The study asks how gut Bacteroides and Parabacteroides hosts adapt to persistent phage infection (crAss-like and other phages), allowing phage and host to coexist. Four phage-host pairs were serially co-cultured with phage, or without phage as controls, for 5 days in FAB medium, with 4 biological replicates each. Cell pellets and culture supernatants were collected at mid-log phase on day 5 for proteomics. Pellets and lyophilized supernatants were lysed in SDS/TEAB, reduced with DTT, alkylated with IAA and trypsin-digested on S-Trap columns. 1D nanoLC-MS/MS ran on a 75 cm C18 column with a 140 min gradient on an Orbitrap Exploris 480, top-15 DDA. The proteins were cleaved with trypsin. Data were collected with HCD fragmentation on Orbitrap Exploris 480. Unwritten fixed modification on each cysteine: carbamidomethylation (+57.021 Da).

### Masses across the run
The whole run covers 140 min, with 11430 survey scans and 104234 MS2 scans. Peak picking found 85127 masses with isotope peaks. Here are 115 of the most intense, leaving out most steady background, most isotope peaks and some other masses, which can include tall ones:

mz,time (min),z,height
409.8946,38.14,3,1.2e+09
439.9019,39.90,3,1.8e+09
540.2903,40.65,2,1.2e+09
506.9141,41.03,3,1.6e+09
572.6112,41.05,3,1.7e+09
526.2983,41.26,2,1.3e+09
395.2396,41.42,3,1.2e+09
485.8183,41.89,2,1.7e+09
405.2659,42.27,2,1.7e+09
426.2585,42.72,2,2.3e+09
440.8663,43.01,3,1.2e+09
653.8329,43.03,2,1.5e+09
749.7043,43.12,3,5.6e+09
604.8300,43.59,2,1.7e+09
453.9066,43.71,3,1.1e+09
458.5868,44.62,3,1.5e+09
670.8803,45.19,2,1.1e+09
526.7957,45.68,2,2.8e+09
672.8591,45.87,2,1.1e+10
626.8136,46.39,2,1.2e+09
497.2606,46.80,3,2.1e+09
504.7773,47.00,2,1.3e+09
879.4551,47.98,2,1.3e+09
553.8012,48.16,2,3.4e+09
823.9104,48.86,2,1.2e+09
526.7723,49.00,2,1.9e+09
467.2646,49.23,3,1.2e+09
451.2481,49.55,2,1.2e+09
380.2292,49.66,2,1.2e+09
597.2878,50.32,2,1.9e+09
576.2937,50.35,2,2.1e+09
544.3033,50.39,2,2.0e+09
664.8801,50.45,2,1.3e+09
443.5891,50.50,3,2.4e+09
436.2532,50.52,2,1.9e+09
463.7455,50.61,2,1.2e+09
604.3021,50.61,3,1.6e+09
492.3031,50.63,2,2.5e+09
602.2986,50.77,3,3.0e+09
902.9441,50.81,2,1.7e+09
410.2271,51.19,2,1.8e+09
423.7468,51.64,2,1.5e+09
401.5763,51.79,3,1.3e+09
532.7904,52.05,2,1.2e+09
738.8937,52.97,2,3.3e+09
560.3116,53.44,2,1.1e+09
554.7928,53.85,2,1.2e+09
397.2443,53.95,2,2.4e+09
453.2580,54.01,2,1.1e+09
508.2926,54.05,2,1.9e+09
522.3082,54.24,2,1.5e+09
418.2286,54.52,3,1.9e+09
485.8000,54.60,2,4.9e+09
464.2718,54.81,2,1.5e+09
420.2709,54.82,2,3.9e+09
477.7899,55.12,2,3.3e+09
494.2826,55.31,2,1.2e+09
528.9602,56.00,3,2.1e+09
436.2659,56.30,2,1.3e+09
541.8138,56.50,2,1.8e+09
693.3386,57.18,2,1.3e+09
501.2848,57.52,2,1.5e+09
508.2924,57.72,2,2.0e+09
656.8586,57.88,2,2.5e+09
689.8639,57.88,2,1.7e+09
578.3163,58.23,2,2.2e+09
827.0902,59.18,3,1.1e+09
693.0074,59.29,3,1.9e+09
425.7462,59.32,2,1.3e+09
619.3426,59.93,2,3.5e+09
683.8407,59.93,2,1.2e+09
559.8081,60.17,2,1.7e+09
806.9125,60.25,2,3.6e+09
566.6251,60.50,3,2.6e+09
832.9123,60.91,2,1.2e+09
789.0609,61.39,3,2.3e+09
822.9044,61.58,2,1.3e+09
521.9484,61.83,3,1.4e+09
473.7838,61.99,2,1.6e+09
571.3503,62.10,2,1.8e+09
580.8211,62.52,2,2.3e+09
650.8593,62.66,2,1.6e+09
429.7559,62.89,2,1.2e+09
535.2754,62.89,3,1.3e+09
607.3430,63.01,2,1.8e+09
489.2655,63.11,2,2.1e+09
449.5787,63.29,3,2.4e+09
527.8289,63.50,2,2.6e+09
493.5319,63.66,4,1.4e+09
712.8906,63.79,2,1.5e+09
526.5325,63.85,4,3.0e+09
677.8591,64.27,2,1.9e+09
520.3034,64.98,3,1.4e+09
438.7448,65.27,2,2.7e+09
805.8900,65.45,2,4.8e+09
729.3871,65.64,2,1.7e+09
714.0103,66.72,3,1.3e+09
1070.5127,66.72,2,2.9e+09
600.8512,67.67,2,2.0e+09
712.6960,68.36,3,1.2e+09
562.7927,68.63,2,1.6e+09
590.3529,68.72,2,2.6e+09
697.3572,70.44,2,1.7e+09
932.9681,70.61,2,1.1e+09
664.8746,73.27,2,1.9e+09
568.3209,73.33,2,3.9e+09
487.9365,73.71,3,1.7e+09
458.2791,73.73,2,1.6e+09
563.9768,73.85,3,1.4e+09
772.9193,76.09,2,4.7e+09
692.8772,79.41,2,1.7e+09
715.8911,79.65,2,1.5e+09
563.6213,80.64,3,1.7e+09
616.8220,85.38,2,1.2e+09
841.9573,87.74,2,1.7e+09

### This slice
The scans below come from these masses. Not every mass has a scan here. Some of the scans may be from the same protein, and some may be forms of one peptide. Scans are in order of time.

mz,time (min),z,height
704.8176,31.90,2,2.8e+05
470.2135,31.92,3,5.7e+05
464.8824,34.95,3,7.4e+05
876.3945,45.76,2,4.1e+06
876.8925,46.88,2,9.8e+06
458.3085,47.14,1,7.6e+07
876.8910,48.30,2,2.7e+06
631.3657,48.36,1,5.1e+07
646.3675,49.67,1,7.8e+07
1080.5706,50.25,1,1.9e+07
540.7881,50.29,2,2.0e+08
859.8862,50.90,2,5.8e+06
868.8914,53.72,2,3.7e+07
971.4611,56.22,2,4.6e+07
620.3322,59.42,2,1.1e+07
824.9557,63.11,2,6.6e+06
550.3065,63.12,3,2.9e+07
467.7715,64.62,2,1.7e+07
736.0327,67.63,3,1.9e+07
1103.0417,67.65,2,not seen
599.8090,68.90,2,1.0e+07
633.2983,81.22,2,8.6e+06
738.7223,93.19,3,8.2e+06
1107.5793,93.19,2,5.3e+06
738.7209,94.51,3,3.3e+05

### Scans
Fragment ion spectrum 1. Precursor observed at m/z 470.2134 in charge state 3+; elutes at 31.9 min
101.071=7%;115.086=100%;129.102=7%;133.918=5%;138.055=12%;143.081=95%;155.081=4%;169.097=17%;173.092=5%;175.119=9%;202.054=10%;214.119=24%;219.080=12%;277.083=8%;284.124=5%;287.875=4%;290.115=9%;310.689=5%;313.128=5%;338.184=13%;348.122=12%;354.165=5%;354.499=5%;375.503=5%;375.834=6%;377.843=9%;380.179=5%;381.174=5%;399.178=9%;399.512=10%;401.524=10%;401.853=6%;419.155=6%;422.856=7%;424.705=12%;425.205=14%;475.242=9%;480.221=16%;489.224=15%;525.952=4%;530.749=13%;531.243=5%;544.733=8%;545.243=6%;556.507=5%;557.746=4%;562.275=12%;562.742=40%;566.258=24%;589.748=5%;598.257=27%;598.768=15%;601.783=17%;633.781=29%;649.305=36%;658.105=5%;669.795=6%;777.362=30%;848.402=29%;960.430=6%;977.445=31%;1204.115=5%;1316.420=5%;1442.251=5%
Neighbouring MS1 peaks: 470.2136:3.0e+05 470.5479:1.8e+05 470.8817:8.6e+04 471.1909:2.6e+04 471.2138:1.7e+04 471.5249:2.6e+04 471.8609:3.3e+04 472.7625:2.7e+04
Peaks accounted for:
y1: 175.119
y2: 338.184
y3: 475.242
y4: 562.275
y5: 649.305
y6: 777.362
y7: 848.402
y7^2+: 424.705
y8: 977.445
y8^2+: 489.224
y9^2+: 562.742
y10^2+: 598.257
y10^3+: 399.178
y11^2+: 633.781
y11^3+: 422.856
b2: 143.081
b3: 214.119
y4-NH3: 545.243
y6-H2O^2+: 380.179
y8-NH3: 960.430
y8-H2O^2+: 480.221
y10-NH3^2+: 589.748
y11-CH4SO^2+: 601.783
a2: 115.086
internal AM(+15.99): 219.080
internal AAM(+15.99): 290.115
internal AM(+15.99)E: 348.122
Imm-Q: 101.071
y10^3+ isotope: 399.512
Possible peptides:
1) AAAAM(+15.99)EAQSSHYR	0.99
From: TonB-dependent receptor (DWX27_11340, A0AAQ0LMB8, Bacteroides intestinalis)

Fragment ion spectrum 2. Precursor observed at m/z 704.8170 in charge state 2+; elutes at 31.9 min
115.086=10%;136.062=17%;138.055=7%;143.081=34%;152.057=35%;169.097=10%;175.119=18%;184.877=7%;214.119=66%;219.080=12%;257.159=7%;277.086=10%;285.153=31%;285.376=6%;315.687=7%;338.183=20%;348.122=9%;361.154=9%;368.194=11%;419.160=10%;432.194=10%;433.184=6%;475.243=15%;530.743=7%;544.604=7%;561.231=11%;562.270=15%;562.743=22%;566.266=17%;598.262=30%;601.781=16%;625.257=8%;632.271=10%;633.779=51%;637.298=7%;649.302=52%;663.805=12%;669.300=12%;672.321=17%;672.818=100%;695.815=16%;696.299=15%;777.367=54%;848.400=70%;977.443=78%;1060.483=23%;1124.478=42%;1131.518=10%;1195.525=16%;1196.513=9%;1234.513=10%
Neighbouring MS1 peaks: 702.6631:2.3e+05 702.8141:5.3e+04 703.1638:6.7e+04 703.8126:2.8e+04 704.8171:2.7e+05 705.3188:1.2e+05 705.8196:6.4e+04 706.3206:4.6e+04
The same neutral mass as scan 1, at another charge and at about the same time. The peaks in common include scan 1's y4, y5, y6, y7, y8, y9^2+, y10^2+ and y11^2+.
Peaks accounted for:
y1: 175.119
y2: 338.183
y3: 475.243
y4: 562.270
y5: 649.302
y6: 777.367
y7: 848.400
y8: 977.443
y9: 1124.478
y9^2+: 562.743
y10: 1195.525
y10^2+: 598.262
y11^2+: 633.779
y12^2+: 669.300
b2: 143.081
b3: 214.119
b4: 285.153
b5: 432.194
b6: 561.231
b7: 632.271
b12: 1234.513
y9-CH4SO: 1060.483
y9-CH4SO^2+: 530.743
y10-CH4SO: 1131.518
y10-CH4SO^2+: 566.266
y11-CH4SO^2+: 601.781
y11-NH3^2+: 625.257
y12-CH4SO^2+: 637.298
b5-CH4SO: 368.194
a2: 115.086
a4: 257.159
parent-CH4SO^2+: 672.818
parent-H2O^2+: 695.815
parent-NH3^2+: 696.299
internal AM(+15.99): 219.080
internal M(+15.99)E: 277.086
internal AM(+15.99)E: 348.122
internal AAAM(+15.99): 361.154
internal AAM(+15.99)E: 419.160
Possible peptides:
1) AAAAM(+15.99)EAQSSHYR	0.99
From: TonB-dependent receptor (DWX27_11340, A0AAQ0LMB8, Bacteroides intestinalis)

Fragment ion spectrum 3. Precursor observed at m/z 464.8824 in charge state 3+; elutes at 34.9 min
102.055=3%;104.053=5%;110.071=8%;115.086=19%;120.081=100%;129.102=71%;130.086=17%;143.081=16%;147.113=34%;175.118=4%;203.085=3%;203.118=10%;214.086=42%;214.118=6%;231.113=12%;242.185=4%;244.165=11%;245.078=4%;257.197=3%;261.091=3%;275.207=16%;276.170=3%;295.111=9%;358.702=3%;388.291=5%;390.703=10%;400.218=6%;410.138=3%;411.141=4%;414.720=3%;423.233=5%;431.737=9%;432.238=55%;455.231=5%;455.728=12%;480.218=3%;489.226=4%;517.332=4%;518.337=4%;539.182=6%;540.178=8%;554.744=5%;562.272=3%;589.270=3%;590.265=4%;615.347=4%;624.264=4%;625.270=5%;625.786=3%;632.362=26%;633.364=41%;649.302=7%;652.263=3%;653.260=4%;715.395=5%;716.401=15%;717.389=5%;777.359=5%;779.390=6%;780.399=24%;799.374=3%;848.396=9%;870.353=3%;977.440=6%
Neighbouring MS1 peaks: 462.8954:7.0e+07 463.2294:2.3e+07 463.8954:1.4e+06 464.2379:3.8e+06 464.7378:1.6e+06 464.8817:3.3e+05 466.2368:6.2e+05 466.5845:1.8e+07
Compared with scan 1, the neutral mass is about 15.99 Da lighter. Shared peaks include that scan's b3, y1, y4, y5, y6, y7, y8 and y8^2+. Moved by the same mass, divided by the ion's charge: scan 1's y9^2+ to 554.744, y10^2+ to 590.265, y11^2+ to 625.786.
Peaks accounted for:
y1: 175.118
y4: 562.272
y5: 649.302
y6: 777.359
y7: 848.396
y8: 977.440
y8^2+: 489.226
y9^2+: 554.744
y10^2+: 590.265
y11^2+: 625.786
b2: 143.081
b3: 214.118
y8-H2O^2+: 480.218
a2: 115.086
Imm-E: 102.055
Imm-M: 104.053
Imm-H: 110.071
Possible peptides:
1) AAAAMEAQSSHYR	0.90
From: TonB-dependent receptor (DWX27_11340, A0AAQ0LMB8, Bacteroides intestinalis)
Likely co-fragmented peptide: FM(+15.99)DEIKK, 2+, precursor 463.74. Ions: y1 147.113, y2 275.207, b2 295.111, y3 388.291, b3 410.138, y4 517.332, b4 539.182, y5 632.362, b5 652.263, y6 779.390

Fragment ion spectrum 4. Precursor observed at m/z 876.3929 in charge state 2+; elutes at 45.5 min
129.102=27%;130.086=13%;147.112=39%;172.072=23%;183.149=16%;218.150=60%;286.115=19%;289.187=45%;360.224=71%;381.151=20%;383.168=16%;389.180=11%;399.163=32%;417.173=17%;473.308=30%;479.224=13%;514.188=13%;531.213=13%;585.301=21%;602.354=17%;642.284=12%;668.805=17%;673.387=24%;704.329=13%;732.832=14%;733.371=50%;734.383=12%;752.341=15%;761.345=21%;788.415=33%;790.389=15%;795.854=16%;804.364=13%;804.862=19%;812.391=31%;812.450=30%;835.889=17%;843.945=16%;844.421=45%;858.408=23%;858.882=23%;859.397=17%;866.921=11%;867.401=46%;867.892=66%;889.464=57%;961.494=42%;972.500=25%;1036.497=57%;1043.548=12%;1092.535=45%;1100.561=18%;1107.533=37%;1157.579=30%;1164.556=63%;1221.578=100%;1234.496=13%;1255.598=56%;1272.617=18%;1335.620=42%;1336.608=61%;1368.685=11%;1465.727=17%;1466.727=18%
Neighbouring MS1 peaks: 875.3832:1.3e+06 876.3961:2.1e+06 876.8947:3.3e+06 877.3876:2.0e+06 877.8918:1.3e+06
Peaks accounted for:
y1: 147.112
y2: 218.150
y3: 289.187
y4: 360.224
y5: 473.308
y6: 602.354
y7: 673.387
y8: 788.415
y9: 889.464
y10: 1036.497
y11: 1107.533
y12: 1164.556
y13: 1221.578
y14: 1335.620
y18^2+: 804.364
b6: 417.173
b7: 531.213
y1-H2O: 129.102
y1-NH3: 130.086
y10-CH4SO: 972.500
y12-CH4SO: 1100.561
y13-CH4SO: 1157.579
y17-NH3^2+: 752.341
y18-NH3^2+: 795.854
b6-H2O: 399.163
b7-NH3: 514.188
a6: 389.180
internal NG: 172.072
y18^2+ isotope: 804.862
Possible peptides:
1) GSSGGANGGAM(+15.99)TDAEIAAAK	0.99
From: TonB-dependent receptor (DWX27_11340, A0AAQ0LMB8, Bacteroides intestinalis)

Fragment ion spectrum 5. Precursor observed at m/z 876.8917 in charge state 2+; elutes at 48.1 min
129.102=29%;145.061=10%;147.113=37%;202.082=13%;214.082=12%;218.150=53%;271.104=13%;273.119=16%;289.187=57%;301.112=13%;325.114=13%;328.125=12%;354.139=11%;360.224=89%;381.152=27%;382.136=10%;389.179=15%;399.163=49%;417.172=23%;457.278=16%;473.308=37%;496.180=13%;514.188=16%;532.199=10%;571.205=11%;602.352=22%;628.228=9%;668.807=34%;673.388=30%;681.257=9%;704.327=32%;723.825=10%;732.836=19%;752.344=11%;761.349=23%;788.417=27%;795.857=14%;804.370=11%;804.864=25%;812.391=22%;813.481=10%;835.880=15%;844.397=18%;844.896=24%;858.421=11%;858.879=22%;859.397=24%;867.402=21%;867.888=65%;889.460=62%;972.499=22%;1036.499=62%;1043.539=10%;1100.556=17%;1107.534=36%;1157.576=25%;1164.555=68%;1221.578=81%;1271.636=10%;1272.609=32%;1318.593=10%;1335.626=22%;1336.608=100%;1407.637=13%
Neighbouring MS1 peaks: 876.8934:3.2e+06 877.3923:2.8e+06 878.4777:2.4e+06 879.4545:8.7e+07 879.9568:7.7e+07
Relative to scan 4, the neutral mass is about 1.00 Da heavier. Recurring here: that scan's y6, y7, y8, y9, y10, y11, y12 and y13. Moved by the same mass, divided by the ion's charge: scan 4's b7 to 532.199, y14 to 1336.608, y18^2+ to 804.864.
Peaks accounted for:
y1: 147.113
y2: 218.150
y3: 289.187
y4: 360.224
y5: 473.308
y6: 602.352
y7: 673.388
y8: 788.417
y9: 889.460
y10: 1036.499
y11: 1107.534
y12: 1164.555
y13: 1221.578
y14: 1336.608
y14^2+: 668.807
y15: 1407.637
y15^2+: 704.327
y16^2+: 732.836
y17^2+: 761.349
y18^2+: 804.864
b2: 145.061
b6: 417.172
b7: 532.199
y1-H2O: 129.102
y10-CH4SO: 972.499
y11-CH4SO: 1043.539
y12-CH4SO: 1100.556
y13-CH4SO: 1157.576
y14-CH4SO: 1272.609
y14-H2O: 1318.593
y16-H2O^2+: 723.825
y17-H2O^2+: 752.344
y18-H2O^2+: 795.857
b3-H2O: 214.082
b4-H2O: 271.104
b5-H2O: 328.125
b6-H2O: 399.163
b7-H2O: 514.188
b8-H2O: 571.205
b9-H2O: 628.228
a6: 389.179
parent-H2O^2+: 867.888
internal SGG: 202.082
internal SGGA: 273.119
internal GGAN(+0.98): 301.112
Possible peptides:
1) GSSGGAN(+0.98)GGAM(+15.99)TDAEIAAAK	0.99
From: TonB-dependent receptor (DWX27_11340, A0AAQ0LMB8, Bacteroides intestinalis)

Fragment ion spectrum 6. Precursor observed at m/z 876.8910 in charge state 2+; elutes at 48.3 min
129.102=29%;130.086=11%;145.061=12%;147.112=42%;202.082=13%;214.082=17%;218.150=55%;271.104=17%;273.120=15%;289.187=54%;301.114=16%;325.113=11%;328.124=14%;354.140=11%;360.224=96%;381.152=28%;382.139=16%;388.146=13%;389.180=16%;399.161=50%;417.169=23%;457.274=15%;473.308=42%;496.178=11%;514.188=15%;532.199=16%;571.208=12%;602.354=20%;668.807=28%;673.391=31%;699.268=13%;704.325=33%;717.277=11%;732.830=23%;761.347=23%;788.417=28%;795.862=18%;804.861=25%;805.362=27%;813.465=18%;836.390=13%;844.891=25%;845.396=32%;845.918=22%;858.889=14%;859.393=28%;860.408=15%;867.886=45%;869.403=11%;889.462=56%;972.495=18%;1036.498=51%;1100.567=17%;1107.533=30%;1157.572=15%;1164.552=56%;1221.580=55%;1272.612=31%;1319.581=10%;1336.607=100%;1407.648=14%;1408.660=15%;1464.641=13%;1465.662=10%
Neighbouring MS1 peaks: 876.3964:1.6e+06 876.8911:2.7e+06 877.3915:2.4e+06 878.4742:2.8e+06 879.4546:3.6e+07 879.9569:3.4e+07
The same precursor as scan 5 and at about the same time. Recurring here: that scan's y13, y14, y14^2+, y15, y15^2+, y16^2+, y17^2+ and y18^2+.
Peaks accounted for:
y1: 147.112
y2: 218.150
y3: 289.187
y4: 360.224
y5: 473.308
y6: 602.354
y7: 673.391
y8: 788.417
y9: 889.462
y10: 1036.498
y11: 1107.533
y12: 1164.552
y13: 1221.580
y14: 1336.607
y14^2+: 668.807
y15: 1407.648
y15^2+: 704.325
y16: 1464.641
y16^2+: 732.830
y17^2+: 761.347
y18^2+: 804.861
b2: 145.061
b6: 417.169
b7: 532.199
b10: 717.277
y1-H2O: 129.102
y1-NH3: 130.086
y10-CH4SO: 972.495
y13-CH4SO: 1157.572
y14-CH4SO: 1272.612
y14-NH3: 1319.581
y18-H2O^2+: 795.862
b3-H2O: 214.082
b4-H2O: 271.104
b5-H2O: 328.124
b6-H2O: 399.161
b7-H2O: 514.188
b8-H2O: 571.208
b10-H2O: 699.268
a6: 389.180
parent-CH4SO^2+: 844.891
parent-H2O^2+: 867.886
internal SGG: 202.082
internal SGGA: 273.120
internal GGAN(+0.98): 301.114
y18^2+ isotope: 805.362
parent-CH4SO^2+ isotope: 845.396
y15 isotope: 1408.660
Possible peptides:
1) GSSGGAN(+0.98)GGAM(+15.99)TDAEIAAAK	0.99
From: TonB-dependent receptor (DWX27_11340, A0AAQ0LMB8, Bacteroides intestinalis)

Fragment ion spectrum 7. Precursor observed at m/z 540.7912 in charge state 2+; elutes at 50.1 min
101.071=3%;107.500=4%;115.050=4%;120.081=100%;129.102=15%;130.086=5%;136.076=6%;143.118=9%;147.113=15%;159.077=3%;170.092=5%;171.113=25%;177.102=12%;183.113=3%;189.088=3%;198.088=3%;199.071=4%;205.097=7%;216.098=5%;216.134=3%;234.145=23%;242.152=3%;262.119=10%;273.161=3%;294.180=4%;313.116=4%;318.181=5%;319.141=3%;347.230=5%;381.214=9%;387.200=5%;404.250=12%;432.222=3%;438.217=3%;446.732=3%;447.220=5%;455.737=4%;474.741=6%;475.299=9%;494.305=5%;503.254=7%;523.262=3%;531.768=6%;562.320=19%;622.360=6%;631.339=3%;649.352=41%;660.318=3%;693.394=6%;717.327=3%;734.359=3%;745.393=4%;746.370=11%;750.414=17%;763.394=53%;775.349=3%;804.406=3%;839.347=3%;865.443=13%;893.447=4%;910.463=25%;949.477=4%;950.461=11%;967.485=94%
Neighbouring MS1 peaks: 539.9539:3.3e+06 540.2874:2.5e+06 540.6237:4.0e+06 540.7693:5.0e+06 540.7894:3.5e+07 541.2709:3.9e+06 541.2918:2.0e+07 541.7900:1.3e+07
Peaks accounted for:
y1: 147.113
y2: 234.145
y3: 347.230
y4: 404.250
y6: 562.320
y7: 649.352
y8: 763.394
y9: 910.463
y9^2+: 455.737
y10: 967.485
b2: 171.113
b3: 318.181
b4: 432.222
y1-H2O: 129.102
y1-NH3: 130.086
y2-H2O: 216.134
y7-H2O: 631.339
y8-NH3: 746.370
y9-H2O^2+: 446.732
y9-NH3^2+: 447.220
y10-H2O: 949.477
y10-NH3: 950.461
b8-NH3: 717.327
a2: 143.118
internal SA: 159.077
internal GF-CO: 177.102
internal GF: 205.097
internal AGI: 242.152
internal FN: 262.119
internal GFN: 319.141
Imm-F: 120.081
Possible peptides:
1) IGFNSSAGISK	0.90
From: TonB-dependent receptor (DWX27_11340, A0AAQ0LMB8, Bacteroides intestinalis)
Likely co-fragmented peptide: GGTDGAQLSFK, 2+, precursor 540.77. Ions: b2 115.050, b3 216.098, y2 294.180, y3 381.214, y5 622.360, y6 693.394, y7 750.414, y8 865.443

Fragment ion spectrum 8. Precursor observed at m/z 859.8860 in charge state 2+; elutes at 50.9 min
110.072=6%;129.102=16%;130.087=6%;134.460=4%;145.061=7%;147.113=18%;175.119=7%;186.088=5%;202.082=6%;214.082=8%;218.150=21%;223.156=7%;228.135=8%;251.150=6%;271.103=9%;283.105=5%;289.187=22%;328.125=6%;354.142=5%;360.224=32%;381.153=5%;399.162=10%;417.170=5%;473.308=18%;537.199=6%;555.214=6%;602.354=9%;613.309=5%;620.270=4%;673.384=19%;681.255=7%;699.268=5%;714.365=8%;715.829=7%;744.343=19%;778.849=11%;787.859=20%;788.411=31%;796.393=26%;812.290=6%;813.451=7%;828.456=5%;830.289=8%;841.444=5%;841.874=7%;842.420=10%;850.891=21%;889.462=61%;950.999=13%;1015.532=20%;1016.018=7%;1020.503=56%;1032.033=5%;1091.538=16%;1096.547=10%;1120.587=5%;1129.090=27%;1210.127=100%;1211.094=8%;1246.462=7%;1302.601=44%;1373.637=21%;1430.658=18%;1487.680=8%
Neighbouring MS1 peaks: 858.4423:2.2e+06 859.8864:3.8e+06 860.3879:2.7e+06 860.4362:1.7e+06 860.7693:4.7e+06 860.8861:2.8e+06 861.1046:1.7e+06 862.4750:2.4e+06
Compared with scan 4, this peptide measures about 33.01 Da lighter. The peaks in common include scan 4's y2, y3, y4, y5, y6, y7, y8 and y9. Moved by the same mass, divided by the ion's charge: that scan's y14 to 1302.601, y18^2+ to 787.859.
Peaks accounted for:
y1: 147.113
y2: 218.150
y3: 289.187
y4: 360.224
y5: 473.308
y6: 602.354
y7: 673.384
y8: 788.411
y9: 889.462
y10: 1020.503
y11: 1091.538
y14: 1302.601
y15: 1373.637
y16: 1430.658
y16^2+: 715.829
y17: 1487.680
y17^2+: 744.343
y18^2+: 787.859
b2: 145.061
b6: 417.170
b10: 699.268
b15: 1246.462
y1-H2O: 129.102
y1-NH3: 130.087
y18-H2O^2+: 778.849
b3-H2O: 214.082
b4-H2O: 271.103
b5-H2O: 328.125
b6-H2O: 399.162
b10-H2O: 681.255
internal GGA: 186.088
internal SGG: 202.082
internal GGAN(-17.03): 283.105
Possible peptides:
1) GSSGGAN(-17.03)GGAMTDAEIAAAK	0.70
From: TonB-dependent receptor (DWX27_11340, A0AAQ0LMB8, Bacteroides intestinalis), if the peptide is right

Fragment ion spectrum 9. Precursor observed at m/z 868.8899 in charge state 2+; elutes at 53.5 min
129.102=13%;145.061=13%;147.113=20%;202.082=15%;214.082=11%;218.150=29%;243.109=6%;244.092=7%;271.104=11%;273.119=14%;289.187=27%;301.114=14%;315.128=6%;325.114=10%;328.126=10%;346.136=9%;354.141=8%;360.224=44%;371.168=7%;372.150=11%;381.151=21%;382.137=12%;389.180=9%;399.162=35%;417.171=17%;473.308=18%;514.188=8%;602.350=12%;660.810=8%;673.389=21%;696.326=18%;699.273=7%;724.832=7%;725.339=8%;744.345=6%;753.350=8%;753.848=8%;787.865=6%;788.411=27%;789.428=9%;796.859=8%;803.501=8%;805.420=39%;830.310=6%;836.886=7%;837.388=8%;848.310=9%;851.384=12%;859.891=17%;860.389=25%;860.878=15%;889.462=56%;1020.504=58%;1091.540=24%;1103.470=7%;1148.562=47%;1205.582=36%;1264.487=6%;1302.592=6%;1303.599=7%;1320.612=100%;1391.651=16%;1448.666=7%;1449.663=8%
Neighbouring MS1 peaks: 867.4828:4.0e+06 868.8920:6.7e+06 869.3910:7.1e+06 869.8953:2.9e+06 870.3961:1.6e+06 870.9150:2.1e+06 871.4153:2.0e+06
Compared with scan 6, the neutral mass is about 16.00 Da lighter. Shared peaks include that scan's y2, y3, y4, y5, y6, y7, y8 and y9. Shifted by that mass: that scan's y10 to 1020.504, y11 to 1091.540, y12 to 1148.562, y13 to 1205.582, y14 to 1320.612.
Peaks accounted for:
y1: 147.113
y2: 218.150
y3: 289.187
y4: 360.224
y5: 473.308
y6: 602.350
y7: 673.389
y8: 788.411
y9: 889.462
y10: 1020.504
y11: 1091.540
y12: 1148.562
y13: 1205.582
y14: 1320.612
y14^2+: 660.810
y15: 1391.651
y15^2+: 696.326
y16: 1448.666
y16^2+: 724.832
y17^2+: 753.350
y18^2+: 796.859
b2: 145.061
b5: 346.136
b6: 417.171
y1-H2O: 129.102
y14-H2O: 1302.592
y17-H2O^2+: 744.345
y18-H2O^2+: 787.865
b3-H2O: 214.082
b4-H2O: 271.104
b5-H2O: 328.126
b6-H2O: 399.162
b7-H2O: 514.188
b10-H2O: 699.273
b11-H2O: 830.310
a6: 389.180
parent-H2O^2+: 859.891
internal SGG: 202.082
internal GAN(+0.98): 244.092
internal SGGA: 273.119
internal GGAN(+0.98): 301.114
y16^2+ isotope: 725.339
y17^2+ isotope: 753.848
parent-H2O^2+ isotope: 860.389
y14-H2O isotope: 1303.599
y16 isotope: 1449.663
Possible peptides:
1) GSSGGAN(+0.98)GGAMTDAEIAAAK	0.99
From: TonB-dependent receptor (DWX27_11340, A0AAQ0LMB8, Bacteroides intestinalis)

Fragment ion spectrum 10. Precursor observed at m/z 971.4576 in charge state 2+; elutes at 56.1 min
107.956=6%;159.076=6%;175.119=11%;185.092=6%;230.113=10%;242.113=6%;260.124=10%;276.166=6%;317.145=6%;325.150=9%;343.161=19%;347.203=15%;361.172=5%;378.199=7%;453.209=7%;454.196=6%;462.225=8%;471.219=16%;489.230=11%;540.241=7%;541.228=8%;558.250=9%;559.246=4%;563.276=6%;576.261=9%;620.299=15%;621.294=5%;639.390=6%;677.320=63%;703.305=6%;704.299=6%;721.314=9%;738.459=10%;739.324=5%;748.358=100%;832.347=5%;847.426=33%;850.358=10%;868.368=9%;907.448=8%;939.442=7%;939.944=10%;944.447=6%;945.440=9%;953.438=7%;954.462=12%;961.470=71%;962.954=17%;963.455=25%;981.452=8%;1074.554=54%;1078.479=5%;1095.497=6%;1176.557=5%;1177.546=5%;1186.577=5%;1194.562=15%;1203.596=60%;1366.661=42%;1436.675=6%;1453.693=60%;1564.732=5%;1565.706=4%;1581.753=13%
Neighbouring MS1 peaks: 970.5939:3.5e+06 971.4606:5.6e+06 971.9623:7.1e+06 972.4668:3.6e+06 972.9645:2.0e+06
Peaks accounted for:
y1: 175.119
y2: 276.166
y3: 347.203
y5: 563.276
y6: 620.299
y7: 677.320
y8: 748.358
y9: 847.426
y10: 961.470
y11: 1074.554
y12: 1203.596
y13: 1366.661
y14: 1453.693
y15: 1581.753
b2: 159.076
b3: 260.124
b4: 361.172
b5: 489.230
b6: 576.261
b7: 739.324
b8: 868.368
b9: 981.452
b10: 1095.497
b11: 1194.562
y10-NH3: 944.447
y12-NH3: 1186.577
y14-NH3: 1436.675
y15-NH3: 1564.732
b3-H2O: 242.113
b4-H2O: 343.161
b5-H2O: 471.219
b6-H2O: 558.250
b7-H2O: 721.314
b8-H2O: 850.358
b11-H2O: 1176.557
b11-NH3: 1177.546
parent-NH3^2+: 962.954
internal TQ: 230.113
internal TQS: 317.145
parent-NH3^2+ isotope: 963.455
Possible peptides:
1) TGTTQSYELNVAGGTDATR	0.99
From: TonB-dependent receptor (DWX27_11340, A0AAQ0LMB8, Bacteroides intestinalis)

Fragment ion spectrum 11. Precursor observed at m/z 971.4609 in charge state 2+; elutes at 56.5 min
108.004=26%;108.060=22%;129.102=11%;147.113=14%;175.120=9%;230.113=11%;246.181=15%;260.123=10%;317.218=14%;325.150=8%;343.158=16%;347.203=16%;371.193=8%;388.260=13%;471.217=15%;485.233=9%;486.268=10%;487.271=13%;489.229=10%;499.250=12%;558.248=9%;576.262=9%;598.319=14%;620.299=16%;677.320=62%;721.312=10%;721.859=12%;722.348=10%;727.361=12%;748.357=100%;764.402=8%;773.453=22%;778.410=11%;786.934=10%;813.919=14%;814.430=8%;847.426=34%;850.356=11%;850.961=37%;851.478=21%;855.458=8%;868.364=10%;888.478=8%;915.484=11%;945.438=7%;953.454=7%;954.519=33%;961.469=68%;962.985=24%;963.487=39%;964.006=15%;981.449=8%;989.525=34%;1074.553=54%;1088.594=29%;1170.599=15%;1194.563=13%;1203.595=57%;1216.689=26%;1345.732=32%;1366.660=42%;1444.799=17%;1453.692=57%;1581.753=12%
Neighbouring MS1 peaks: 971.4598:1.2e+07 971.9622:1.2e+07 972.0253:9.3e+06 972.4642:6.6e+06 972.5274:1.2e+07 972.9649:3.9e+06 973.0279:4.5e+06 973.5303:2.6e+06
The same precursor as scan 10 and at about the same time. Recurring here: that scan's y8, y9, y10, y11, y12, y13, y14 and y15.
Peaks accounted for:
y1: 175.120
y3: 347.203
y6: 620.299
y7: 677.320
y8: 748.357
y9: 847.426
y10: 961.469
y11: 1074.553
y12: 1203.595
y13: 1366.660
y14: 1453.692
y15: 1581.753
b3: 260.123
b5: 489.229
b6: 576.262
b8: 868.364
b9: 981.449
b11: 1194.563
b4-H2O: 343.158
b5-H2O: 471.217
b6-H2O: 558.248
b7-H2O: 721.312
b8-H2O: 850.356
a9: 953.454
internal TQ: 230.113
Possible peptides:
1) TGTTQSYELNVAGGTDATR	0.99
From: TonB-dependent receptor (DWX27_11340, A0AAQ0LMB8, Bacteroides intestinalis)
Likely co-fragmented peptide: IEGAQVEKVTDTNGLAAVK, 2+, precursor 972.03. Ions: y1 147.113, y2 246.181, y3 317.218, b4 371.193, b5 499.250, b6 598.319, b7 727.361, y8 773.453, b8 855.458, y9 888.478, b9 954.519, y10 989.525, y11 1088.594, b11 1170.599, y12 1216.689, y13 1345.732, y14 1444.799

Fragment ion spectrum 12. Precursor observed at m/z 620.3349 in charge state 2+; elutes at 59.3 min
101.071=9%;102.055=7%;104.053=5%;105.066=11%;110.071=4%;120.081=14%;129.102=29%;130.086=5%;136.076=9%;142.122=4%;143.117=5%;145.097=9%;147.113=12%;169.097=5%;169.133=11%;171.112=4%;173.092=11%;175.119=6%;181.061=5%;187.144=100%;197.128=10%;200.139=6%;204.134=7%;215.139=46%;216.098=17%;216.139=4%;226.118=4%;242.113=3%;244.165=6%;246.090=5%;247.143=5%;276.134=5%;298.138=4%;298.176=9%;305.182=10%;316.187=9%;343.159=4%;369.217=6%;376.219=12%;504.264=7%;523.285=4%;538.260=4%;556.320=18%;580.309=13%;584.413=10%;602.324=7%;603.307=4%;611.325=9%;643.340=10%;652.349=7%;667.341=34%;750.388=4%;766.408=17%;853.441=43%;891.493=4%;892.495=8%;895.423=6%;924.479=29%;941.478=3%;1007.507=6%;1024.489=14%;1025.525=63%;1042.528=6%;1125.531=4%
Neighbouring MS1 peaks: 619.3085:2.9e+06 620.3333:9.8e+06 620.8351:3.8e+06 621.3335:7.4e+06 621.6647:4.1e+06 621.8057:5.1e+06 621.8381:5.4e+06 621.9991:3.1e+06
Peaks accounted for:
y1: 147.113
y2: 204.134
y3: 305.182
y4: 376.219
y5: 523.285
y6: 580.309
y7: 667.341
y8: 766.408
y9: 853.441
y10: 924.479
y11: 1025.525
b2: 215.139
b3: 316.187
y1-H2O: 129.102
y1-NH3: 130.086
y11-H2O: 1007.507
y11-H2O^2+: 504.264
b2-H2O: 197.128
b3-H2O: 298.176
b4-H2O: 369.217
a2: 187.144
parent-H2O^2+: 611.325
internal TA-CO: 145.097
internal TA: 173.092
internal GFA: 276.134
Imm-F: 120.081
Possible peptides:
1) TLTASVSGFATGK	0.99
From: TonB-dependent receptor (DWX27_11340, A0AAQ0LMB8, Bacteroides intestinalis)

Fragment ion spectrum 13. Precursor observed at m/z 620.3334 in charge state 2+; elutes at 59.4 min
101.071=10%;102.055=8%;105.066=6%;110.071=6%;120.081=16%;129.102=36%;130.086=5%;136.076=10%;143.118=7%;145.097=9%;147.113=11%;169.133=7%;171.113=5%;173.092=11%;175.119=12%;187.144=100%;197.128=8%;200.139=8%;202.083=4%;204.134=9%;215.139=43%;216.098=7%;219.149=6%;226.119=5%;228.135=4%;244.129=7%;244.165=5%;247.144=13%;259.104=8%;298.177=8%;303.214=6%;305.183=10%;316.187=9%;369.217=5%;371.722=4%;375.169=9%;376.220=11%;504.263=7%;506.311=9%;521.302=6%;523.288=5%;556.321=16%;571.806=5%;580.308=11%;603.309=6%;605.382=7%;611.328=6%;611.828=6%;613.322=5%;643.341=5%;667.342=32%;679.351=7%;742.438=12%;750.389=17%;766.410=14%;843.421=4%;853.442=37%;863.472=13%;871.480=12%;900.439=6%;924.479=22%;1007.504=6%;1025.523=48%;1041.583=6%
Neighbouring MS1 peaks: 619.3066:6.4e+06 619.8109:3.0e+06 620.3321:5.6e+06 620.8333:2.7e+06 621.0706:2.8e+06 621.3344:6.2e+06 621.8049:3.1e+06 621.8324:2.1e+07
The same precursor as scan 12 and at about the same time. Recurring here: scan 12's y4, y5, y6, y7, y8, y9, y10 and y11.
Peaks accounted for:
y1: 147.113
y2: 204.134
y3: 305.183
y4: 376.220
y5: 523.288
y6: 580.308
y7: 667.342
y8: 766.410
y9: 853.442
y10: 924.479
y11: 1025.523
b2: 215.139
b3: 316.187
y1-H2O: 129.102
y1-NH3: 130.086
y11-H2O^2+: 504.263
b2-H2O: 197.128
b3-H2O: 298.177
b4-H2O: 369.217
a2: 187.144
parent-H2O^2+: 611.328
internal TA-CO: 145.097
internal TA: 173.092
internal VSG-H2O: 226.119
internal VSG: 244.129
Imm-F: 120.081
parent-H2O^2+ isotope: 611.828
Possible peptides:
1) TLTASVSGFATGK	0.99
From: TonB-dependent receptor (DWX27_11340, A0AAQ0LMB8, Bacteroides intestinalis)
Likely co-fragmented peptide: NAKETIDQVIAFNDKR, 3+, precursor 621.33. Ions: y1 175.119, y2 303.214, y5 679.351, y6 750.389, y7 863.472, b8 900.439

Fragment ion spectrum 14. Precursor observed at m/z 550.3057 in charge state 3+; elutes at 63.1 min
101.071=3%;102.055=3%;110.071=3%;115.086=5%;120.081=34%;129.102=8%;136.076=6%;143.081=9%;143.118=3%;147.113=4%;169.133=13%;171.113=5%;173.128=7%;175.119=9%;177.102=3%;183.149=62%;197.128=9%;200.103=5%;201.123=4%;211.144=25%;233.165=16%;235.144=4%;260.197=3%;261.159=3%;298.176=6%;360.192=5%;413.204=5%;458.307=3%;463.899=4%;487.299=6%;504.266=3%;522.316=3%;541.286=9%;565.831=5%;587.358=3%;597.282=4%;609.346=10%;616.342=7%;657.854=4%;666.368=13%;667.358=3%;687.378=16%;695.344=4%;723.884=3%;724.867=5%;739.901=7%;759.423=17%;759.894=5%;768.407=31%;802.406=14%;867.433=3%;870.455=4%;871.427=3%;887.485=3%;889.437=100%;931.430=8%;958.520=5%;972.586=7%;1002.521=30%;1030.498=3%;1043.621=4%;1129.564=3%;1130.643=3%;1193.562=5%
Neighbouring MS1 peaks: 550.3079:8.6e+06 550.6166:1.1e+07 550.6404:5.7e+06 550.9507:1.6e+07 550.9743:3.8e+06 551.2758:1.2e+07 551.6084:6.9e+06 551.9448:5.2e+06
Relative to scan 7, the neutral mass is about 568.33 Da heavier. Shared peaks include scan 7's b2. Moved by the same mass, divided by the ion's charge: that scan's y4 to 972.586 (y9 here), y6 to 1130.643 (y11 here), y9^2+ to 739.901 (y14^2+ here).
Peaks accounted for:
y1: 175.119
y4: 458.307
y9: 972.586
y10: 1043.621
y10^2+: 522.316
y11: 1130.643
y11^2+: 565.831
y12^2+: 609.346
y13^2+: 666.368
y14^2+: 739.901
y15^2+: 768.407
b2: 171.113
y13-NH3^2+: 657.854
y15-NH3^2+: 759.894
a2: 143.118
Imm-E: 102.055
Imm-F: 120.081
Possible peptides:
1) IGFNSSAGISKEGLLR	0.99
From: TonB-dependent receptor (DWX27_11340, A0AAQ0LMB8, Bacteroides intestinalis)

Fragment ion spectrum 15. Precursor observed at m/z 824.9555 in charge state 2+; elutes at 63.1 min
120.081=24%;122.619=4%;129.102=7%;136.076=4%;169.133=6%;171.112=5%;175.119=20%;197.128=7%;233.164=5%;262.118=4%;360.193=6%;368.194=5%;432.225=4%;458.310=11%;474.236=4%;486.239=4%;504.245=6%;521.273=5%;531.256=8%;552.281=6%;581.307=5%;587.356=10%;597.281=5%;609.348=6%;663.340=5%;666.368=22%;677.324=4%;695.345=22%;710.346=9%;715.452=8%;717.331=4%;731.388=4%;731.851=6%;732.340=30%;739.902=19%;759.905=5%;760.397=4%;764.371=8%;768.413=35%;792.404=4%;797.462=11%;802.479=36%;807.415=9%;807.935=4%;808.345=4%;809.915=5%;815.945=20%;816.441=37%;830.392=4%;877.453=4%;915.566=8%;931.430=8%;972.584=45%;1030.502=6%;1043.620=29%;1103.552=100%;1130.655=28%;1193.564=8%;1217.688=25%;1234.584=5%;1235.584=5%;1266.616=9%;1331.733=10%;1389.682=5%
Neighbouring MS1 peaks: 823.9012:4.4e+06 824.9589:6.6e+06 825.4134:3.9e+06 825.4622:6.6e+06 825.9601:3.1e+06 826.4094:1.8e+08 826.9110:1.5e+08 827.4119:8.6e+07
Same neutral mass as scan 14, at another charge and at about the same time. Shared peaks include scan 14's y4, y9, y10, y11, y12^2+, y13^2+, y14^2+ and y15^2+.
Peaks accounted for:
y1: 175.119
y4: 458.310
y5: 587.356
y6: 715.452
y7: 802.479
y8: 915.566
y9: 972.584
y10: 1043.620
y11: 1130.655
y12: 1217.688
y12^2+: 609.348
y13: 1331.733
y13^2+: 666.368
y14^2+: 739.902
y15^2+: 768.413
b2: 171.112
b4: 432.225
b7: 677.324
y14-NH3^2+: 731.388
y15-NH3^2+: 759.905
parent-H2O^2+: 815.945
parent-NH3^2+: 816.441
internal FN: 262.118
Imm-F: 120.081
Possible peptides:
1) IGFNSSAGISKEGLLR	0.99
From: TonB-dependent receptor (DWX27_11340, A0AAQ0LMB8, Bacteroides intestinalis)

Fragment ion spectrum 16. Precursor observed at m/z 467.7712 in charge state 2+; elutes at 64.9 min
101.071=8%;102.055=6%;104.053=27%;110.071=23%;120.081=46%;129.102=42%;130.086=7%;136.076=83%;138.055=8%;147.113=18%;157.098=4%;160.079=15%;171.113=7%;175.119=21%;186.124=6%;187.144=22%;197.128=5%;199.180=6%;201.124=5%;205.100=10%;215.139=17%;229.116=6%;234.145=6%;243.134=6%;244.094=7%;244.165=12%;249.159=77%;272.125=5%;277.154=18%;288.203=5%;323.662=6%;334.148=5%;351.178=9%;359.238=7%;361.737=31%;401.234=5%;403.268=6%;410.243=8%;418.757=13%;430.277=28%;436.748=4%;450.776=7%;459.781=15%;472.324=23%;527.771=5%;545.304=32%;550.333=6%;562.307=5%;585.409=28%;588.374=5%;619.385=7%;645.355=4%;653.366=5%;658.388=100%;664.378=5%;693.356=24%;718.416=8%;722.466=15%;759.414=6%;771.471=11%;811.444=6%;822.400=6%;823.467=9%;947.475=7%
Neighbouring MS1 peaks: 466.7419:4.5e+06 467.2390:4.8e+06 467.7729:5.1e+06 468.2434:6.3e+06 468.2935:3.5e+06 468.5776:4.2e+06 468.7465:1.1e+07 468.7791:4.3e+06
Peaks accounted for:
y1: 175.119
y2: 288.203
y3: 359.238
y4: 430.277
y5: 545.304
y6: 658.388
y7: 771.471
b2: 277.154
a2: 249.159
Imm-Y: 136.076
Possible peptides:
1) YIIDAAIR	0.99
From: TonB-dependent receptor (DWX27_11340, A0AAQ0LMB8, Bacteroides intestinalis)
Likely co-fragmented peptide: MTIDQFNFAGKK, 3+, precursor 467.24. Ions: y1 147.113, y4 403.268, y5 550.333, y6 664.378, y7 811.444

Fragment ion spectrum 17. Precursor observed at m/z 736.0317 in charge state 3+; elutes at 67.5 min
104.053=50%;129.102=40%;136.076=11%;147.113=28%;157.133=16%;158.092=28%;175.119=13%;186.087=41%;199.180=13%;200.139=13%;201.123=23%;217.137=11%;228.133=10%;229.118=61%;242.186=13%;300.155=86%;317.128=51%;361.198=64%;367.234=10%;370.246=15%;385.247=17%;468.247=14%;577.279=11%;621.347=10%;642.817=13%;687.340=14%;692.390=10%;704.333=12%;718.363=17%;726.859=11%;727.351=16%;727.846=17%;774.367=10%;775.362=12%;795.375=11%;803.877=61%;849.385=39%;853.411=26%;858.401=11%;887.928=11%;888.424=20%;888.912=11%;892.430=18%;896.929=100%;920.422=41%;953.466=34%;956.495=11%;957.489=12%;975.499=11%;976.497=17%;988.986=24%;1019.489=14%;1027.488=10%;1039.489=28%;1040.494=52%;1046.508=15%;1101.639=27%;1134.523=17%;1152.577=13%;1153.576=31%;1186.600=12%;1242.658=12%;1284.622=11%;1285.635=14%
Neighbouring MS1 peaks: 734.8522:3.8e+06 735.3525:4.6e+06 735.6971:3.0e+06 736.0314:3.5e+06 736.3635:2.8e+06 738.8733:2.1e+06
Peaks accounted for:
y1: 175.119
y2: 361.198
y4: 577.279
y7: 849.385
y8: 920.422
y9: 1019.489
y10: 1134.523
y14^2+: 775.362
y15^2+: 803.877
y16^2+: 853.411
y17^2+: 896.929
y18^2+: 953.466
y19^2+: 988.986
y20^2+: 1046.508
b2: 229.118
b3: 300.155
b12: 1186.600
y1-NH3: 158.092
y17-H2O^2+: 887.928
a2: 201.123
internal VGA: 228.133
y17-H2O^2+ isotope: 888.424
Possible peptides:
1) LDAISVGATDKDVAGNTTDWR selected as M+1	0.99
From: TonB-dependent receptor (DWX27_11340, A0AAQ0LMB8, Bacteroides intestinalis)

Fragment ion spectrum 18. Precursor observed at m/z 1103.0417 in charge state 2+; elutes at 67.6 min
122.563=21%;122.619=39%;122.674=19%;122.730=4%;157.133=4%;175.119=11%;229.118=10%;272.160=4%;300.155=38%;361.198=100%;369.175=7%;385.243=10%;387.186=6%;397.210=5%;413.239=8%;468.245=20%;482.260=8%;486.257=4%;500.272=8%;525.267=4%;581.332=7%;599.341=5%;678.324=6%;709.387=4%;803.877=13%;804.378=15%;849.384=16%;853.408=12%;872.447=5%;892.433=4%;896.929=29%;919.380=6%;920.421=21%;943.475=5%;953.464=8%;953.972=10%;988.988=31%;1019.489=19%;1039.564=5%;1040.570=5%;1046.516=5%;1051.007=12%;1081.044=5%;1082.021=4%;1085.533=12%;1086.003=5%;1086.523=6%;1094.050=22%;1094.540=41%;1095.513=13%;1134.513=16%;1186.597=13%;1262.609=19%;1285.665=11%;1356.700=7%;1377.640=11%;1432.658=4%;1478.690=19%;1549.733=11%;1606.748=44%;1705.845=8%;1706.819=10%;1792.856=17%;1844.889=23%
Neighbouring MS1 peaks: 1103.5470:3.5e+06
Peaks accounted for:
y1: 175.119
y2: 361.198
y5: 678.324
y7: 849.384
y8: 920.421
y9: 1019.489
y10: 1134.513
y11: 1262.609
y12: 1377.640
y13: 1478.690
y14: 1549.733
y15: 1606.748
y15^2+: 803.877
y16^2+: 853.408
y17: 1792.856
y17^2+: 896.929
y18^2+: 953.464
y19^2+: 988.988
b2: 229.118
b3: 300.155
b4: 413.239
b5: 500.272
b6: 599.341
b10: 943.475
b12: 1186.597
b13: 1285.665
b14: 1356.700
b19: 1844.889
b5-H2O: 482.260
b6-H2O: 581.332
b8-H2O: 709.387
a3: 272.160
a4: 385.243
parent-NH3^2+: 1094.540
internal DAIS: 387.186
y15^2+ isotope: 804.378
y18^2+ isotope: 953.972
Possible peptides:
1) LDAISVGATDKDVAGNTTDWR	0.99
From: TonB-dependent receptor (DWX27_11340, A0AAQ0LMB8, Bacteroides intestinalis)

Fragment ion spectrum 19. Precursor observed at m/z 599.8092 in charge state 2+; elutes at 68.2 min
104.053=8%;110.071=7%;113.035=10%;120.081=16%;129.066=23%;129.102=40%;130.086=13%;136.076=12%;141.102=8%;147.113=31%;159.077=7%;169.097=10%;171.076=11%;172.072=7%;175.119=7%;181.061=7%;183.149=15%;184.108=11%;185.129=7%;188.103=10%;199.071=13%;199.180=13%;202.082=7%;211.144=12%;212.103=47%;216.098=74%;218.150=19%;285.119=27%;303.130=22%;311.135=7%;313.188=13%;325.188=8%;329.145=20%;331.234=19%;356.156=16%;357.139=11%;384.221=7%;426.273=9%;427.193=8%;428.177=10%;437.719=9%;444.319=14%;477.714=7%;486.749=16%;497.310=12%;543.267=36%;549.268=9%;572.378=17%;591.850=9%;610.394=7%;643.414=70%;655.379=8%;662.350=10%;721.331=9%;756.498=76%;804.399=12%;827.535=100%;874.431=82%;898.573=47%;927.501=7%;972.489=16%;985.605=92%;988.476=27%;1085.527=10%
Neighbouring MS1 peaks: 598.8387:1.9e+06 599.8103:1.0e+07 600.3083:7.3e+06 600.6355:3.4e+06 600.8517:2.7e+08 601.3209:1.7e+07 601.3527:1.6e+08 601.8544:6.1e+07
Peaks accounted for:
y1: 147.113
y4: 549.268
y5: 662.350
y7: 874.431
y7^2+: 437.719
y8: 988.476
y9: 1085.527
y9^2+: 543.267
b2: 211.144
b3: 325.188
y1-H2O: 129.102
y1-NH3: 130.086
a2: 183.149
Possible peptides:
1) LPNPDLSWEK	0.99
From: TonB-dependent receptor (DWX27_11340, A0AAQ0LMB8, Bacteroides intestinalis)

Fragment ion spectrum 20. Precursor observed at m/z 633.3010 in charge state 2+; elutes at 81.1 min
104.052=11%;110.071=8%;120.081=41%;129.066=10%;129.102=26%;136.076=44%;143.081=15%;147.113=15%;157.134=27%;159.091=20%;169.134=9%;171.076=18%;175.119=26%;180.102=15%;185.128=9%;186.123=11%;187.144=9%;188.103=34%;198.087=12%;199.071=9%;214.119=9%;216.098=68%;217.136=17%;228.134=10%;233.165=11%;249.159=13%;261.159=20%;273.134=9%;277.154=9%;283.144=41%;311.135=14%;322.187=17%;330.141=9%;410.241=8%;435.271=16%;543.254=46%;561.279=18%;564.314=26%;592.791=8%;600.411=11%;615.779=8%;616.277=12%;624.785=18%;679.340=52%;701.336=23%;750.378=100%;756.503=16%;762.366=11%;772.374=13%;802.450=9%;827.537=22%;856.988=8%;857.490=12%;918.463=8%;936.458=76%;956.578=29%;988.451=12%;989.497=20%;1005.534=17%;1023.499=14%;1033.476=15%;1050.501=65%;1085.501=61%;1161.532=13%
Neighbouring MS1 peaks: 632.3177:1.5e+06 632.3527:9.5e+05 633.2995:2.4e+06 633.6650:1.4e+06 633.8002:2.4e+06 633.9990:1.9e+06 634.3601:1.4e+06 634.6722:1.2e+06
Peaks accounted for:
y1: 175.119
y2: 322.187
y3: 435.271
y4: 564.314
y5: 679.340
y6: 750.378
y7: 936.458
y8: 1050.501
b2: 216.098
b3: 330.141
y8-NH3: 1033.476
b2-H2O: 198.087
b2-NH3: 199.071
a2: 188.103
parent-NH3^2+: 624.785
internal IF-CO: 233.165
internal IF: 261.159
Imm-F: 120.081
Imm-W: 159.091
Possible peptides:
1) NTNWADEIFR	0.99
From: TonB-dependent receptor (DWX27_11340, A0AAQ0LMB8, Bacteroides intestinalis)
Likely co-fragmented peptide: AGLNVLFVPSEAPYHER, 3+, precursor 633.66. Ions: b2 129.066, y5 701.336, y6 772.374, y8 988.451, y9 1085.501

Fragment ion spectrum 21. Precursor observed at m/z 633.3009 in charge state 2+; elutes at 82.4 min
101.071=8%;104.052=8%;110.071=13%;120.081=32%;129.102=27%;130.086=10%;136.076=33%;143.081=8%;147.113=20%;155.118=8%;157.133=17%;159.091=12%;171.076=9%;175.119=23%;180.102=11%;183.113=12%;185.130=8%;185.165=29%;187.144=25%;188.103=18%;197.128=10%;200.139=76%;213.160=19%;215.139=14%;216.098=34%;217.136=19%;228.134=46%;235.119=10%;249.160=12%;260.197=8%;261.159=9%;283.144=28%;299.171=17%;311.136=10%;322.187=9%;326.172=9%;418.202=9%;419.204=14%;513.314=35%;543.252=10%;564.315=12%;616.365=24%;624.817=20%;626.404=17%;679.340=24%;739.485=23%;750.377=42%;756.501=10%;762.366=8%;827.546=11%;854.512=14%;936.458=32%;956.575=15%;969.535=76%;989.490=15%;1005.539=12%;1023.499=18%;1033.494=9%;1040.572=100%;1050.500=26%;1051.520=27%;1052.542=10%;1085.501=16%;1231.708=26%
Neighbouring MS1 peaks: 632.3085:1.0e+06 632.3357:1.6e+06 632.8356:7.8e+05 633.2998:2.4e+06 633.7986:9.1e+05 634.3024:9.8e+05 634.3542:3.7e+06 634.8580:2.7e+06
The same precursor as scan 20. Recurring here: scan 20's b2, y1, y2, y4, y5, y6, y7 and y8.
Peaks accounted for:
y1: 175.119
y2: 322.187
y4: 564.315
y5: 679.340
y6: 750.377
y7: 936.458
y8: 1050.500
b2: 216.098
a2: 188.103
Imm-F: 120.081
Imm-W: 159.091
Possible peptides:
1) NTNWADEIFR	0.99
From: TonB-dependent receptor (DWX27_11340, A0AAQ0LMB8, Bacteroides intestinalis)

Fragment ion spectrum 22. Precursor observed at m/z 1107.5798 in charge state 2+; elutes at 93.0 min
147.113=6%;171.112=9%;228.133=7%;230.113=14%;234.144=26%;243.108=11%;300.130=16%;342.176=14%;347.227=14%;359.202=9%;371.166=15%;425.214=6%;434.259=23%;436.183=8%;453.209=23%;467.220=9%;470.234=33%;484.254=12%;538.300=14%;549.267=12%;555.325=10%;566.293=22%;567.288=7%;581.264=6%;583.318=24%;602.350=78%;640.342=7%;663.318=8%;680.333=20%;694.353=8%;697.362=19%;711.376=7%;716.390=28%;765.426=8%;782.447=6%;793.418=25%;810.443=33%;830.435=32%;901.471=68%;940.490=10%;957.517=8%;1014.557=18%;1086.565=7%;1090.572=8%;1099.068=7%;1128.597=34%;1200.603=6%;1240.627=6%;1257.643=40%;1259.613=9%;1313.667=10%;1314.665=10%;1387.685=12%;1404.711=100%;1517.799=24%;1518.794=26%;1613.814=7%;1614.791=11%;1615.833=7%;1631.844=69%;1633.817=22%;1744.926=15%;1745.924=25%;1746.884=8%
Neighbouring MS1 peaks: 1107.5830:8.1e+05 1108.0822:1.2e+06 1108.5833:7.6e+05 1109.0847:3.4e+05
Peaks accounted for:
y1: 147.113
y2: 234.144
y3: 347.227
y4: 434.259
y6: 602.350
y7: 716.390
y8: 830.435
y9: 901.471
y10: 1014.557
y11: 1128.597
y12: 1257.643
y13: 1404.711
y14: 1517.799
y15: 1631.844
y16: 1744.926
b2: 171.112
b3: 228.133
b4: 342.176
b5: 470.234
b6: 583.318
b7: 697.362
b8: 810.443
b9: 957.517
b10: 1086.565
b11: 1200.603
y12-NH3: 1240.627
y13-NH3: 1387.685
y15-H2O: 1613.814
b5-NH3: 453.209
b6-NH3: 566.293
b7-NH3: 680.333
b8-NH3: 793.418
b9-NH3: 940.490
a6: 555.325
a8: 782.447
parent-NH3^2+: 1099.068
internal NQ: 243.108
internal GNQ: 300.130
internal AGNQ: 371.166
y14 isotope: 1518.794
y16 isotope: 1745.924
Possible peptides:
1) VAGNQINIFENIANNPASLSK	0.99
From: TonB-dependent receptor (DWX27_11340, A0AAQ0LMB8, Bacteroides intestinalis)

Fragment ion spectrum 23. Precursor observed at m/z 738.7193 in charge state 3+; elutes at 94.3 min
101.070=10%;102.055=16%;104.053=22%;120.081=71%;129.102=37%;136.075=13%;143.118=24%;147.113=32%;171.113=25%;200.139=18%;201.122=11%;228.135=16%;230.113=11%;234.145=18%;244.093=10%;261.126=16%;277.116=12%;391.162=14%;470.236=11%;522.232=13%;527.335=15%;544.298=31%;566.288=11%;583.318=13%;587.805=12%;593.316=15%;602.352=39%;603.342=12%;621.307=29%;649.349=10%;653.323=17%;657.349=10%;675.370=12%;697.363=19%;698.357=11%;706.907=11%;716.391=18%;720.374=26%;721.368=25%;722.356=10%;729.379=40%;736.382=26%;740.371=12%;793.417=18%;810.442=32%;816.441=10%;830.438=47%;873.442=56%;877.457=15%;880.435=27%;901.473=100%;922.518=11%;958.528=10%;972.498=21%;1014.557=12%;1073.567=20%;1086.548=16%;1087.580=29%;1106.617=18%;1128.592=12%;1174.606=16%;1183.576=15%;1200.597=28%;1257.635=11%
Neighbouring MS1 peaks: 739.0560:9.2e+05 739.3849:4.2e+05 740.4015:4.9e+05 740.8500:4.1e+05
Same neutral mass as scan 22, in a different charge state. Shared peaks include that scan's y2, y6, y7, y8, y9, y10, y11 and y12.
Peaks accounted for:
y1: 147.113
y2: 234.145
y6: 602.352
y7: 716.391
y8: 830.438
y9: 901.473
y10: 1014.557
y11: 1128.592
y12: 1257.635
b2: 171.113
b3: 228.135
b5: 470.236
b6: 583.318
b7: 697.363
b8: 810.442
b10: 1086.548
b11: 1200.597
y1-H2O: 129.102
b6-NH3: 566.288
b8-NH3: 793.417
b11-NH3: 1183.576
a2: 143.118
a3: 200.139
internal SL: 201.122
internal EN: 244.093
internal FE: 277.116
internal FEN: 391.162
Imm-Q: 101.070
Imm-E: 102.055
Imm-F: 120.081
Possible peptides:
1) VAGNQINIFENIANNPASLSK	0.99
From: TonB-dependent receptor (DWX27_11340, A0AAQ0LMB8, Bacteroides intestinalis)

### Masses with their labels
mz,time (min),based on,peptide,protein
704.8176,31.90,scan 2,AAAAM(+15.99)EAQSSHYR,TonB-dependent receptor (A0AAQ0LMB8)
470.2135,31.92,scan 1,AAAAM(+15.99)EAQSSHYR,TonB-dependent receptor (A0AAQ0LMB8)
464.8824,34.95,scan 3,AAAAMEAQSSHYR,TonB-dependent receptor (A0AAQ0LMB8)
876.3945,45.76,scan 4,GSSGGANGGAM(+15.99)TDAEIAAAK,TonB-dependent receptor (A0AAQ0LMB8)
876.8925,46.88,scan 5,GSSGGAN(+0.98)GGAM(+15.99)TDAEIAAAK,TonB-dependent receptor (A0AAQ0LMB8)
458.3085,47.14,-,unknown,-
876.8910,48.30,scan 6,GSSGGAN(+0.98)GGAM(+15.99)TDAEIAAAK,TonB-dependent receptor (A0AAQ0LMB8)
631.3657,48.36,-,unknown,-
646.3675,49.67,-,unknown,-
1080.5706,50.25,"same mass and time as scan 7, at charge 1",IGFNSSAGISK,TonB-dependent receptor (A0AAQ0LMB8)
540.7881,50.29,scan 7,IGFNSSAGISK,TonB-dependent receptor (A0AAQ0LMB8)
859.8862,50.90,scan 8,GSSGGAN(-17.03)GGAMTDAEIAAAK (uncertain),"TonB-dependent receptor (A0AAQ0LMB8), if the peptide is right"
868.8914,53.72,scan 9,GSSGGAN(+0.98)GGAMTDAEIAAAK,TonB-dependent receptor (A0AAQ0LMB8)
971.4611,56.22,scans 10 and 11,TGTTQSYELNVAGGTDATR,TonB-dependent receptor (A0AAQ0LMB8)
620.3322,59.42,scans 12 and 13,TLTASVSGFATGK,TonB-dependent receptor (A0AAQ0LMB8)
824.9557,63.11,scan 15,IGFNSSAGISKEGLLR,TonB-dependent receptor (A0AAQ0LMB8)
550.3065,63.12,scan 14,IGFNSSAGISKEGLLR,TonB-dependent receptor (A0AAQ0LMB8)
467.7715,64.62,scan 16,YIIDAAIR,TonB-dependent receptor (A0AAQ0LMB8)
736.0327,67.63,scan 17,LDAISVGATDKDVAGNTTDWR selected as M+1,TonB-dependent receptor (A0AAQ0LMB8)
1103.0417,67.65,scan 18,LDAISVGATDKDVAGNTTDWR,TonB-dependent receptor (A0AAQ0LMB8)
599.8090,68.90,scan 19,LPNPDLSWEK,TonB-dependent receptor (A0AAQ0LMB8)
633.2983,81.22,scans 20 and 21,NTNWADEIFR,TonB-dependent receptor (A0AAQ0LMB8)
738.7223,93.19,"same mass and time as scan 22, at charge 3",VAGNQINIFENIANNPASLSK,TonB-dependent receptor (A0AAQ0LMB8)
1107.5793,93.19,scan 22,VAGNQINIFENIANNPASLSK,TonB-dependent receptor (A0AAQ0LMB8)
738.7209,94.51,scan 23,VAGNQINIFENIANNPASLSK,TonB-dependent receptor (A0AAQ0LMB8)

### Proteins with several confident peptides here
- Scans 1, 2, 3, 4, 5, 6, 7, 9, 10, 11, 12, 13, 14, 15, 16, 17, 18, 19, 20, 21, 22 and 23: 11 peptides of TonB-dependent receptor (DWX27_11340, A0AAQ0LMB8, Bacteroides intestinalis). These scans cover residues 276-324, 362-377, 411-431, 514-560, 576-583 and 662-671 of its 995 residues. Scan 8 may belong here too.